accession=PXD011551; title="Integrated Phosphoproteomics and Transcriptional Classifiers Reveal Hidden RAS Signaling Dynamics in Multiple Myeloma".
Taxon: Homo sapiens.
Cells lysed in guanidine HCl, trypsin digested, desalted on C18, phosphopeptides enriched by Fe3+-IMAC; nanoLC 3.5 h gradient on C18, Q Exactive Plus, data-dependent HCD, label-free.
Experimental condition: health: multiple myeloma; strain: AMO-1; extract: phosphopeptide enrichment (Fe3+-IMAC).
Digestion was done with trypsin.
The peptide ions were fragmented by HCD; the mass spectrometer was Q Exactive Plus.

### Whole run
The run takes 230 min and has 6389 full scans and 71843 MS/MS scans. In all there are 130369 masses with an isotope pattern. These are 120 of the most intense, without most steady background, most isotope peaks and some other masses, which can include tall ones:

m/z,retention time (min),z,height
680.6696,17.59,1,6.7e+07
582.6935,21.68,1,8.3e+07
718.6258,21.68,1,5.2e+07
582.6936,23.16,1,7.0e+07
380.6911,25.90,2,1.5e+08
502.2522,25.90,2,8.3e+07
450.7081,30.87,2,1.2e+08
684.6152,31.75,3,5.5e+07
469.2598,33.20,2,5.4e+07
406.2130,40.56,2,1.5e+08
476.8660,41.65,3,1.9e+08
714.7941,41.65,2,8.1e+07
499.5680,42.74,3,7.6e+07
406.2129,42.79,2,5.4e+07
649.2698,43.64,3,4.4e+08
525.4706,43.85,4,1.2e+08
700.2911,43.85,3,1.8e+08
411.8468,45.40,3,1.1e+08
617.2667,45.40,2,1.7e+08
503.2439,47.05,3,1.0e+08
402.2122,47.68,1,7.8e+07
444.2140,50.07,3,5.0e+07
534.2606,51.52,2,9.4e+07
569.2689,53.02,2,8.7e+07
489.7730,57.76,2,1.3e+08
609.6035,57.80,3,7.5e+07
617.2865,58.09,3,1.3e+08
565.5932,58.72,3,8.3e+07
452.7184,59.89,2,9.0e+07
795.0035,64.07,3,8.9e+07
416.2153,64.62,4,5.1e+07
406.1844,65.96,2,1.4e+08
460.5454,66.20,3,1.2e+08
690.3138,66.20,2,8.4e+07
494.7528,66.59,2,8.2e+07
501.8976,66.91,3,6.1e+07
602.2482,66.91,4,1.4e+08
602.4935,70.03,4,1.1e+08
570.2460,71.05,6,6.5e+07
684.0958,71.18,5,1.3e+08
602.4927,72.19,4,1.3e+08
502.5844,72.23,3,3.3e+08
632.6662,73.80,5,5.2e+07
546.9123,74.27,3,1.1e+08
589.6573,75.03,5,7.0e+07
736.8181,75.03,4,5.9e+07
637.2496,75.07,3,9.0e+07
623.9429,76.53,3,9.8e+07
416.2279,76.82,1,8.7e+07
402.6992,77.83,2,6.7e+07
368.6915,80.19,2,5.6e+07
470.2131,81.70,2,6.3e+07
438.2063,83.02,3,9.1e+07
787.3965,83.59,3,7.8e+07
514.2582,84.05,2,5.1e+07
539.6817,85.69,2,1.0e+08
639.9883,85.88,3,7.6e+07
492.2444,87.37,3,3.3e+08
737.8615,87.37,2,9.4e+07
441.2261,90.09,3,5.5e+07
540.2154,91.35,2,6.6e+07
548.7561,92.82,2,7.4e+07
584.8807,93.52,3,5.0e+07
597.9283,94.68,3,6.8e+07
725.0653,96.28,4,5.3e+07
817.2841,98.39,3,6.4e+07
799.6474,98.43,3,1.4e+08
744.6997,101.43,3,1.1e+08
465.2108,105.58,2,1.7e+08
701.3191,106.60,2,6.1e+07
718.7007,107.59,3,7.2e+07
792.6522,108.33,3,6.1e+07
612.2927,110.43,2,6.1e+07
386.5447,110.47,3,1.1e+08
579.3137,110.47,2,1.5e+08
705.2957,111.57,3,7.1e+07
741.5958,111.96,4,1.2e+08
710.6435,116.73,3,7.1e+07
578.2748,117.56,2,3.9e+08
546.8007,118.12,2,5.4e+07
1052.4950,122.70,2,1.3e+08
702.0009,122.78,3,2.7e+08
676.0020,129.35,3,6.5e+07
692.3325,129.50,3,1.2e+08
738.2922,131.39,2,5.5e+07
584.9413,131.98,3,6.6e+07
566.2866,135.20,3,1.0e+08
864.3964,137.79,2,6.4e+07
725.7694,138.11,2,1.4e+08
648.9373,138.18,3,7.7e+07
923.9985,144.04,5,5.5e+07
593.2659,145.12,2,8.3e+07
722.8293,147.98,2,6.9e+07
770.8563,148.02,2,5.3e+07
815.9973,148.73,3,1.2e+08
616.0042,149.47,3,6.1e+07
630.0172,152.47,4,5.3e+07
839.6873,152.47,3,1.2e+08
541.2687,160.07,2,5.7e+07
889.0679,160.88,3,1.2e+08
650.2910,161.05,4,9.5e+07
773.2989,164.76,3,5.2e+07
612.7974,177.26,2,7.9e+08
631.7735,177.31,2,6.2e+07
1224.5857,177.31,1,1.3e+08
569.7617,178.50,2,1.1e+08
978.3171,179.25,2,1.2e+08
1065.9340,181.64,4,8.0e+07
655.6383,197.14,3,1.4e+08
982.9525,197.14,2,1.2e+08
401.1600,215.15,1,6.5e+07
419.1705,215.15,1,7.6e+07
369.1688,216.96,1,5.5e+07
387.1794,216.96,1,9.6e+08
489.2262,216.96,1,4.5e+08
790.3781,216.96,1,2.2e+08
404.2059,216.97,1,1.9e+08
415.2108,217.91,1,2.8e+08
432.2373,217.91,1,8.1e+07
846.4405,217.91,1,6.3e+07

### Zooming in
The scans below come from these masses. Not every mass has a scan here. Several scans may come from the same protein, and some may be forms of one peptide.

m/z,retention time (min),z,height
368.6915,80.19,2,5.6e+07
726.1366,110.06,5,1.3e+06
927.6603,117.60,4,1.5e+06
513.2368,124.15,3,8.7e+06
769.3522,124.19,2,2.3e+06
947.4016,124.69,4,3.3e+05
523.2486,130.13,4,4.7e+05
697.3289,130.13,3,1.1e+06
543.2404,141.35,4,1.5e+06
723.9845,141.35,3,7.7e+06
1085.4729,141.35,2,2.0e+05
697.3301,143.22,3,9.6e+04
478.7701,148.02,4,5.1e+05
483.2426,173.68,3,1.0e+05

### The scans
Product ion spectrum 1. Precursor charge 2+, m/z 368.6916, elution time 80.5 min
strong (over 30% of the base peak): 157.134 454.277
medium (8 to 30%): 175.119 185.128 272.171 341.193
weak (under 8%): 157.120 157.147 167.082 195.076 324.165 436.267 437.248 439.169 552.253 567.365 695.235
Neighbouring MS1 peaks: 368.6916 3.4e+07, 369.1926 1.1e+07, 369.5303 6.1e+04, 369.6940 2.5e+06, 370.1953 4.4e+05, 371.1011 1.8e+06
ID: not identified

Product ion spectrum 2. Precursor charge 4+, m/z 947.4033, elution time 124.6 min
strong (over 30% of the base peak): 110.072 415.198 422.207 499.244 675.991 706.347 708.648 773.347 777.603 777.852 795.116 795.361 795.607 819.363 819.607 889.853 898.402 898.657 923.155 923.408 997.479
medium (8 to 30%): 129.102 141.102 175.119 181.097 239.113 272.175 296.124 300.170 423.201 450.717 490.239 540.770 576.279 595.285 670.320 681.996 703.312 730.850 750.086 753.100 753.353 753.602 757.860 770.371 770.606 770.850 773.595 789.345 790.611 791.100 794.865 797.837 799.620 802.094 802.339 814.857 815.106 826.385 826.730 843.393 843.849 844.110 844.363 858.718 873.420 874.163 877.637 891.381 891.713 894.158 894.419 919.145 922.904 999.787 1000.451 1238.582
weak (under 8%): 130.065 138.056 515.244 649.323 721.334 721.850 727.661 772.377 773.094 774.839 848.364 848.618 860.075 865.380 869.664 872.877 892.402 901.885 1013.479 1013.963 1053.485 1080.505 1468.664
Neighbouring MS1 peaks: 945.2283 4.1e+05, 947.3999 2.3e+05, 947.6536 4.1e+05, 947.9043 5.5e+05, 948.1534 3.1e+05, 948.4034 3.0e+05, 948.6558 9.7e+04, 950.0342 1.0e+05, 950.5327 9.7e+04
ID: IWDPTPSHT[Phospho]PAGAAT[Phospho]PGRGDTPGHAT[Phospho]PGHGGATSSAR (prob. 0.20); or IWDPT[Phospho]PSHT[Phospho]PAGAATPGRGDTPGHAT[Phospho]PGHGGATSSAR (prob. 0.15); or IWDPT[Phospho]PSHTPAGAAT[Phospho]PGRGDTPGHAT[Phospho]PGHGGATSSAR (prob. 0.15); or IWDPTPS[Phospho]HT[Phospho]PAGAATPGRGDTPGHAT[Phospho]PGHGGATSSAR (prob. 0.05); or anything else (prob. 0.45)
Same sequence; the site is what is uncertain.
Protein: Splicing factor 3B subunit 1 (SF3B1, O75533), if the peptide is right
Peak labels (best match): {"175.12": "y1", "649.32": "y7", "706.35": "y8", "422.21": "y9(2+)", "450.72": "y10(2+)", "997.48": "y11", "499.24": "y11(2+)", "708.65": "y22(3+)", "891.38": "y28(3+)", "843.85": "y34(4+)", "300.17": "b2", "415.20": "b3", "826.39": "y9-17", "490.24": "y11-18(2+)", "1080.51": "y12-98", "576.28": "y13-98(2+)", "721.85": "y16-98(2+)", "772.38": "y17-98(2+)", "1013.48": "y22-98(2+)", "595.29": "b5-18", "272.18": "a2", "922.90": "precursor-98(4+)", "423.20": "int. TPSH", "110.07": "immonium H", "891.71": "y28(3+) iso1", "923.16": "precursor-98(4+) iso1", "923.41": "precursor-98(4+) iso2"}

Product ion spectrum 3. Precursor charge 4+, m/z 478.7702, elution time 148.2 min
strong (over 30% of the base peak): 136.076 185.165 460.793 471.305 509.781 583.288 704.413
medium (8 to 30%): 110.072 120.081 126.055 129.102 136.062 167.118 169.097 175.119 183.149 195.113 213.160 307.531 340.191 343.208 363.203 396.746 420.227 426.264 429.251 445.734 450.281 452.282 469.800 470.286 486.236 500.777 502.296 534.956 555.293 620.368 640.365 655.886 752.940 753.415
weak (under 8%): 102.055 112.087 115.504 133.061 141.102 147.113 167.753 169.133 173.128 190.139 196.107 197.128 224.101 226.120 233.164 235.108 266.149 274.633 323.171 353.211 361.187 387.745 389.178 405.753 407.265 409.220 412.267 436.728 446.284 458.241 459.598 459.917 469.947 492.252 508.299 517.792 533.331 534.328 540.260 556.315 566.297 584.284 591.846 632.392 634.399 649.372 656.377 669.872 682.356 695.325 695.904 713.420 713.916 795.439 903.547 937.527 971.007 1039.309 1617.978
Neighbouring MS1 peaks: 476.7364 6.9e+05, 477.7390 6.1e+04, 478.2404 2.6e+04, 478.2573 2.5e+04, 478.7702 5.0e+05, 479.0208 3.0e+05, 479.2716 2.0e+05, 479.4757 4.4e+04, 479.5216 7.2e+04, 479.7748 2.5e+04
ID: VLPPPAGYVPIRT[Phospho]PARK (prob. 0.99)
Protein: Splicing factor 3B subunit 1 (SF3B1, O75533)
Peak labels: {"147.11": "y1", "471.31": "y4", "509.78": "y8(2+)", "340.19": "y8(3+)", "534.96": "y14(3+)", "213.16": "b2", "407.27": "b4", "795.44": "b8", "129.10": "y1-18", "412.27": "y7-98(2+)", "460.79": "y8-98(2+)", "500.78": "y8-18(2+)", "620.37": "y11-98(2+)", "655.89": "y12-98(2+)", "704.41": "y13-98(2+)", "752.94": "y14-98(2+)", "185.17": "a2", "141.10": "int. PA-28", "167.12": "int. PP-28", "169.10": "int. PA", "169.13": "int. VP-28", "195.11": "int. PP", "197.13": "int. VP", "226.12": "int. PAG", "266.15": "int. PPA", "323.17": "int. PPAG", "363.20": "int. PPPA", "420.23": "int. PPPAG", "486.24": "int. PPAGY", "583.29": "int. PPPAGY", "112.09": "immonium R-17", "136.08": "immonium Y"}

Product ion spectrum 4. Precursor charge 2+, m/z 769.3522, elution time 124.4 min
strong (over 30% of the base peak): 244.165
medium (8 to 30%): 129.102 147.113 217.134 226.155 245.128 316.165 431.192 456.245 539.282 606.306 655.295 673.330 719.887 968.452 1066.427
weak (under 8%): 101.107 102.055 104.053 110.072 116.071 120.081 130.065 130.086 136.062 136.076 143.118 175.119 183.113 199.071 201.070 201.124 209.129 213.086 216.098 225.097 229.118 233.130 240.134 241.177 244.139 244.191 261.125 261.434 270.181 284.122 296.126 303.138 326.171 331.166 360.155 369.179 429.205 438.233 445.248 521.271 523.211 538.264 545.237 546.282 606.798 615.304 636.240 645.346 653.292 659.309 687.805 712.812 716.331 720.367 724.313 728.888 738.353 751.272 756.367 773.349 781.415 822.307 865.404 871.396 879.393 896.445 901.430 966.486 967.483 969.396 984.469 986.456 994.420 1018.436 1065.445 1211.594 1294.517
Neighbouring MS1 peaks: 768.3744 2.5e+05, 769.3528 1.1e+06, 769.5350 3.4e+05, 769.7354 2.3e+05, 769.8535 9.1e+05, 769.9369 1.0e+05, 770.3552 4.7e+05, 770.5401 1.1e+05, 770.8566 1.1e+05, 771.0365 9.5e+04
ID: LDPFADGGKT[Phospho]PDPK (prob. 0.99)
Protein: Splicing factor 3B subunit 1 (SF3B1, O75533)
Peak labels: {"147.11": "y1", "244.17": "y2", "456.25": "y4", "879.39": "y8", "994.42": "y9", "1065.45": "y10", "655.30": "y12(2+)", "712.81": "y13(2+)", "229.12": "b2", "326.17": "b3", "659.31": "b6", "716.33": "b7", "773.35": "b8", "901.43": "b9", "1294.52": "b12", "129.10": "y1-18", "130.09": "y1-17", "226.16": "y2-18", "438.23": "y4-18", "539.28": "y5-98", "781.42": "y8-98", "431.19": "y8-18(2+)", "896.45": "y9-98", "967.48": "y10-98", "1211.59": "y12-98", "606.31": "y12-98(2+)", "984.47": "b10-98", "201.12": "a2", "720.37": "precursor-98(2+)", "213.09": "int. DP", "217.13": "int. PF-28", "245.13": "int. PF", "316.17": "int. PFA", "360.16": "int. DPF", "545.24": "int. PFADGG", "101.11": "immonium K", "120.08": "immonium F"}

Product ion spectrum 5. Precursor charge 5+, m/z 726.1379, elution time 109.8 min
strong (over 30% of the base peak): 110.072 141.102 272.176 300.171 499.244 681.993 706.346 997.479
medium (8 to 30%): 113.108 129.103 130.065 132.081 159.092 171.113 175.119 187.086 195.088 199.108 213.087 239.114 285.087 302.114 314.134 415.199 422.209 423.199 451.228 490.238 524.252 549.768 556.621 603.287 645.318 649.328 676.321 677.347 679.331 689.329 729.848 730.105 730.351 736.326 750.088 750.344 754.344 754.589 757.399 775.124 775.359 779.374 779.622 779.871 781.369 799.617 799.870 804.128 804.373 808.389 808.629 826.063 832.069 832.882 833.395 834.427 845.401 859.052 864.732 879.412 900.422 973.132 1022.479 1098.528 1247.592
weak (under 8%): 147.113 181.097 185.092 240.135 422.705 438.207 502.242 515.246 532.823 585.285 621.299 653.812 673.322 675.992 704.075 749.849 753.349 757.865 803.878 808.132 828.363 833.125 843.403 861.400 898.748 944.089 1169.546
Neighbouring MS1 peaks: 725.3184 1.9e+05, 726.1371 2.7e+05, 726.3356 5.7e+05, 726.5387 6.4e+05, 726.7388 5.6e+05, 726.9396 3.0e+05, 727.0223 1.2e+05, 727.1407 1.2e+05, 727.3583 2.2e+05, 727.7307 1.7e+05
ID: IWDPT[Phospho]PSHTPAGAATPGRGDTPGHATPGHGGATSSAR (prob. 0.25); or IWDPTPSHT[Phospho]PAGAATPGRGDTPGHATPGHGGATSSAR (prob. 0.25); or IWDPTPSHTPAGAAT[Phospho]PGRGDTPGHATPGHGGATSSAR (prob. 0.20); or IWDPTPS[Phospho]HTPAGAATPGRGDTPGHATPGHGGATSSAR (prob. 0.15)
Same sequence; the site is what is uncertain.
Protein: Splicing factor 3B subunit 1 (SF3B1, O75533)
Peak labels (best match): {"175.12": "y1", "649.33": "y7", "706.35": "y8", "843.40": "y9", "422.21": "y9(2+)", "900.42": "y10", "997.48": "y11", "499.24": "y11(2+)", "1098.53": "y12", "549.77": "y12(2+)", "1169.55": "y13", "585.29": "y13(2+)", "653.81": "y14(2+)", "781.37": "y17(2+)", "1022.48": "y22(2+)", "681.99": "y22(3+)", "300.17": "b2", "415.20": "b3", "689.33": "y8-17", "490.24": "y11-18(2+)", "673.32": "y15-18(2+)", "1247.59": "y28-18(2+)", "779.37": "b7-98", "272.18": "a2", "314.13": "int. DTP", "423.20": "int. PSHT", "110.07": "immonium H", "159.09": "immonium W"}

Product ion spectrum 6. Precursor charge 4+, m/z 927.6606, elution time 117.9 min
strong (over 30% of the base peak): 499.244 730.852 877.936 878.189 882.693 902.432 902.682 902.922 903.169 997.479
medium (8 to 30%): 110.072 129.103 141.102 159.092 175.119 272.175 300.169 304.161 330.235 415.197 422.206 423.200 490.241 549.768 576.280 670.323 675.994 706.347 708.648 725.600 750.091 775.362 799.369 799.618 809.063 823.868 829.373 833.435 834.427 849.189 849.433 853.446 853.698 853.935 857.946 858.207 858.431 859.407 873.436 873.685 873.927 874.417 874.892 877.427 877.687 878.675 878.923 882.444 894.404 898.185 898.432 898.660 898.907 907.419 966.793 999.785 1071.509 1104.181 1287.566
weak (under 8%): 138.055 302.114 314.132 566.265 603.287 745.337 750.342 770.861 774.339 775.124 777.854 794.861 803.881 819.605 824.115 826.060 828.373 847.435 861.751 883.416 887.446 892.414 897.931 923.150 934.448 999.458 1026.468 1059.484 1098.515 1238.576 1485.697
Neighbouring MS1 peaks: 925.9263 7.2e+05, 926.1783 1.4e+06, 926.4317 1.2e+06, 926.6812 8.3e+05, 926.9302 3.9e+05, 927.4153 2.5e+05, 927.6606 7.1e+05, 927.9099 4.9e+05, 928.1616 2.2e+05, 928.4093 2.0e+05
ID: IWDPTPSHT[Phospho]PAGAATPGRGDT[Phospho]PGHATPGHGGATSSAR isolated at M+1 (prob. 0.25); or IWDPTPSHTPAGAAT[Phospho]PGRGDT[Phospho]PGHATPGHGGATSSAR isolated at M+1 (prob. 0.15); or IWDPTPSHT[Phospho]PAGAAT[Phospho]PGRGDTPGHATPGHGGATSSAR isolated at M+1 (prob. 0.10); or IWDPT[Phospho]PSHTPAGAATPGRGDT[Phospho]PGHATPGHGGATSSAR isolated at M+1 (prob. 0.10); or anything else (prob. 0.40)
Same sequence; the site is what is uncertain.
Protein: Splicing factor 3B subunit 1 (SF3B1, O75533), if the peptide is right
Peak labels (best match): {"175.12": "y1", "706.35": "y8", "422.21": "y9(2+)", "997.48": "y11", "499.24": "y11(2+)", "1098.52": "y12", "549.77": "y12(2+)", "730.85": "y16(2+)", "708.65": "y22(3+)", "300.17": "b2", "415.20": "b3", "934.45": "b8", "490.24": "y11-18(2+)", "576.28": "y13-18(2+)", "1485.70": "b15-98", "272.18": "a2", "902.92": "precursor-98(4+)", "923.15": "precursor-17(4+)", "314.13": "int. DPT", "423.20": "int. TPSH", "110.07": "immonium H", "159.09": "immonium W", "903.17": "precursor-98(4+) iso1"}

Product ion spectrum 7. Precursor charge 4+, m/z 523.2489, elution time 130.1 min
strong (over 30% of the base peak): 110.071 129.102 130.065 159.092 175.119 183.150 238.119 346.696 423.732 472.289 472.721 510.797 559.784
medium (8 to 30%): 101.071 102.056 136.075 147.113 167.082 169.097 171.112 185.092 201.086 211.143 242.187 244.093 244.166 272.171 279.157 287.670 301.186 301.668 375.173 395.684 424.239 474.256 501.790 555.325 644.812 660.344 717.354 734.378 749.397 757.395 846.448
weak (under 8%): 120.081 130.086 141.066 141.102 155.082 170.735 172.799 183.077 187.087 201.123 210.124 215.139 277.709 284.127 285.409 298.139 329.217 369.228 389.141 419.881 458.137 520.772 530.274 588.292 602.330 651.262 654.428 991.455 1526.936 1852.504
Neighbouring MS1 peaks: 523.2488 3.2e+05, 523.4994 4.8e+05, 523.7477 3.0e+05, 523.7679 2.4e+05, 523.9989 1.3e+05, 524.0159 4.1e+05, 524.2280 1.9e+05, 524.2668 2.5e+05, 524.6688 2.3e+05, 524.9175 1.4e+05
ID: KLSSWDQAETPGHT[Phospho]PSLR (prob. 0.99)
Protein: Splicing factor 3B subunit 1 (SF3B1, O75533)
Peak labels: {"175.12": "y1", "472.29": "y4", "395.68": "y6(2+)", "472.72": "y8(2+)", "242.19": "b2", "329.22": "b3", "602.33": "b5", "301.67": "b5(2+)", "717.35": "b6", "555.33": "y5-98", "346.70": "y6-98(2+)", "749.40": "y7-98", "846.45": "y8-98", "423.73": "y8-98(2+)", "474.26": "y9-98(2+)", "155.08": "int. PG", "167.08": "int. PS-18", "183.08": "int. AE-18", "185.09": "int. PS", "201.09": "int. AE", "201.12": "int. LS", "244.09": "int. DQ", "101.07": "immonium Q", "102.06": "immonium E", "110.07": "immonium H", "159.09": "immonium W"}

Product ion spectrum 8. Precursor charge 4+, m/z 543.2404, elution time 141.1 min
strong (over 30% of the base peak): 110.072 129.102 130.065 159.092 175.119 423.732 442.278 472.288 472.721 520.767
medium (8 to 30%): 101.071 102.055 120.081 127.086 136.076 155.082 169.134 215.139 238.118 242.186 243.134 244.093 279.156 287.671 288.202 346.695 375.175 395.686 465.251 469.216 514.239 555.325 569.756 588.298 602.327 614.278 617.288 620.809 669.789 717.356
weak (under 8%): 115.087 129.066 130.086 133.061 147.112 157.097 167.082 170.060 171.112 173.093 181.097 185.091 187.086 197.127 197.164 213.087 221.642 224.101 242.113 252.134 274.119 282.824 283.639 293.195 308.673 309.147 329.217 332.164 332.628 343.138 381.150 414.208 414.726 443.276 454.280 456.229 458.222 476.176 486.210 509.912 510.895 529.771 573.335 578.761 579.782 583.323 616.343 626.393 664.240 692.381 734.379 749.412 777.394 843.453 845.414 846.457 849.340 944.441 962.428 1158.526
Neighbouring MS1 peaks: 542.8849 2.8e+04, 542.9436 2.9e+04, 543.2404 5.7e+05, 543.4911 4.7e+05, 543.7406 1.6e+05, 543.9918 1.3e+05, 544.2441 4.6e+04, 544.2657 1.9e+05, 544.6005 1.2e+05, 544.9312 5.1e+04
Relative to scan 7, this peptide measures about 79.97 Da heavier. Shared peaks include scan 7's b2, b3, b5, b6, y1, y4, y6(2+) and y8(2+).
ID: KLSSWDQAET[Phospho]PGHT[Phospho]PSLR (prob. 0.98)
Protein: Splicing factor 3B subunit 1 (SF3B1, O75533)
Peak labels: {"175.12": "y1", "288.20": "y2", "472.29": "y4", "395.69": "y6(2+)", "944.44": "y8", "472.72": "y8(2+)", "242.19": "b2", "329.22": "b3", "602.33": "b5", "717.36": "b6", "845.41": "b7", "454.28": "y4-18", "555.33": "y5-98", "692.38": "y6-98", "346.70": "y6-98(2+)", "749.41": "y7-98", "846.46": "y8-98", "423.73": "y8-98(2+)", "578.76": "y10-98(2+)", "614.28": "y11-98(2+)", "414.21": "b7-18(2+)", "514.24": "b9-18(2+)", "476.18": "int. SSWD", "101.07": "immonium Q", "102.06": "immonium E", "110.07": "immonium H", "159.09": "immonium W"}

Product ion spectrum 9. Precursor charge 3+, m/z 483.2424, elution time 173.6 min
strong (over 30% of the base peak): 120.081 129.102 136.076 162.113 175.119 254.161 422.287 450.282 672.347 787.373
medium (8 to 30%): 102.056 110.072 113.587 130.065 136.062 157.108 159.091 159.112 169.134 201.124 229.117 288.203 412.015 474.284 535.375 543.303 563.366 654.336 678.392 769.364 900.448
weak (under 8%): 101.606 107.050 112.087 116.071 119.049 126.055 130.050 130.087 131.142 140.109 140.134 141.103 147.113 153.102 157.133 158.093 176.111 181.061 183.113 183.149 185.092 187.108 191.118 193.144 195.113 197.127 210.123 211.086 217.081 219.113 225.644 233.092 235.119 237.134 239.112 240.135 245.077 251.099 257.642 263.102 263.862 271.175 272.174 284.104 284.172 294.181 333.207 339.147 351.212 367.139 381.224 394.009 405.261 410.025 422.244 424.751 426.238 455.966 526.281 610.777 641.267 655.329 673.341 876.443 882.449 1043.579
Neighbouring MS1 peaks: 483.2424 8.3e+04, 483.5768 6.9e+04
ID: RPPVLDES[Phospho]WIR (prob. 0.99)
Protein: SUN domain-containing protein 1 (SUN1, O94901)
Peak labels: {"175.12": "y1", "288.20": "y2", "474.28": "y3", "254.16": "b2", "351.21": "b3", "176.11": "b3(2+)", "450.28": "b4", "225.64": "b4(2+)", "563.37": "b5", "678.39": "b6", "157.11": "y1-18", "158.09": "y1-17", "271.18": "y2-17", "543.30": "y4-98", "672.35": "y5-98", "787.37": "y6-98", "237.13": "b2-17", "333.21": "b3-18", "422.29": "a4", "535.38": "a5", "169.13": "int. PV-28", "195.11": "int. PP", "197.13": "int. PV", "201.12": "int. LD-28", "217.08": "int. DE-28", "229.12": "int. LD", "245.08": "int. DE", "294.18": "int. PPV", "102.06": "immonium E", "112.09": "immonium R-17", "159.09": "immonium W"}

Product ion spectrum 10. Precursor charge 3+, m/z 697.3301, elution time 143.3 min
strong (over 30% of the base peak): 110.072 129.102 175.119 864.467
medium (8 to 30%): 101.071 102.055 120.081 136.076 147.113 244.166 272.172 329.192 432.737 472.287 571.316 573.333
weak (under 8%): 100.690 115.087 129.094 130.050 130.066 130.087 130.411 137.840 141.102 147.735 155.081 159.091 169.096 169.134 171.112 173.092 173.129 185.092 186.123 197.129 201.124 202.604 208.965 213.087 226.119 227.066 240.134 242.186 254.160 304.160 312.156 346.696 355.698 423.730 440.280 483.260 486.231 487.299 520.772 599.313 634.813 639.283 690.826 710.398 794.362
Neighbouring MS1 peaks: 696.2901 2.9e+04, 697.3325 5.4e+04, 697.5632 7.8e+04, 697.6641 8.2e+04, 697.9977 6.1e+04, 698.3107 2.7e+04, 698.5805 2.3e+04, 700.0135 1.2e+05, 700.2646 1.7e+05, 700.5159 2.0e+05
ID: KLS[Phospho]SWDQAETPGHTPSLR (prob. 0.45); or KLSS[Phospho]WDQAETPGHTPSLR (prob. 0.35); or KLSSWDQAET[Phospho]PGHTPSLR (prob. 0.10)
Same sequence; the site is what is uncertain.
Protein: Splicing factor 3B subunit 1 (SF3B1, O75533)
Peak labels (best match): {"175.12": "y1", "472.29": "y4", "573.33": "y5", "710.40": "y6", "355.70": "y6(2+)", "864.47": "y8", "432.74": "y8(2+)", "483.26": "y9(2+)", "242.19": "b2", "346.70": "y6-18(2+)", "423.73": "y8-18(2+)", "101.07": "immonium Q", "102.06": "immonium E", "110.07": "immonium H", "159.09": "immonium W"}

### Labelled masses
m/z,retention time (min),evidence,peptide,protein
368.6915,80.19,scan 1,unknown,-
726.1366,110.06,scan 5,IWDPT[Phospho]PSHTPAGAATPGRGDTPGHATPGHGGATSSAR (site uncertain),SF3B1
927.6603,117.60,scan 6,IWDPTPSHT[Phospho]PAGAATPGRGDT[Phospho]PGHATPGHGGATSSAR isolated at M+1 (only a guess),"SF3B1, if the peptide is right"
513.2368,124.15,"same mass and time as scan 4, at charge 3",LDPFADGGKT[Phospho]PDPK,SF3B1
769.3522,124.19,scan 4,LDPFADGGKT[Phospho]PDPK,SF3B1
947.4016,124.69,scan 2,IWDPTPSHT[Phospho]PAGAAT[Phospho]PGRGDTPGHAT[Phospho]PGHGGATSSAR (only a guess),"SF3B1, if the peptide is right"
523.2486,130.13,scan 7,KLSSWDQAETPGHT[Phospho]PSLR,SF3B1
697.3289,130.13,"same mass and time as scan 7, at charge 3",KLSSWDQAETPGHT[Phospho]PSLR,SF3B1
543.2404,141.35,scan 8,KLSSWDQAET[Phospho]PGHT[Phospho]PSLR,SF3B1
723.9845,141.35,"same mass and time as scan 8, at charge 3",KLSSWDQAET[Phospho]PGHT[Phospho]PSLR,SF3B1
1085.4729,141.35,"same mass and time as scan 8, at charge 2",KLSSWDQAET[Phospho]PGHT[Phospho]PSLR,SF3B1
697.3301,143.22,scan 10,KLS[Phospho]SWDQAETPGHTPSLR (site uncertain),SF3B1
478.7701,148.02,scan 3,VLPPPAGYVPIRT[Phospho]PARK,SF3B1
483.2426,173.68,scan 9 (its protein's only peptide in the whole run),RPPVLDES[Phospho]WIR,SUN1 (rests on one peptide)

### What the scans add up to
- Scans 3, 4, 5, 7, 8 and 10: 4 peptides of Splicing factor 3B subunit 1 (SF3B1, O75533). These scans cover residues 133-146, 214-231, 253-289 and 414-430 of its 1304 residues. Scans 2 and 6 may belong here too.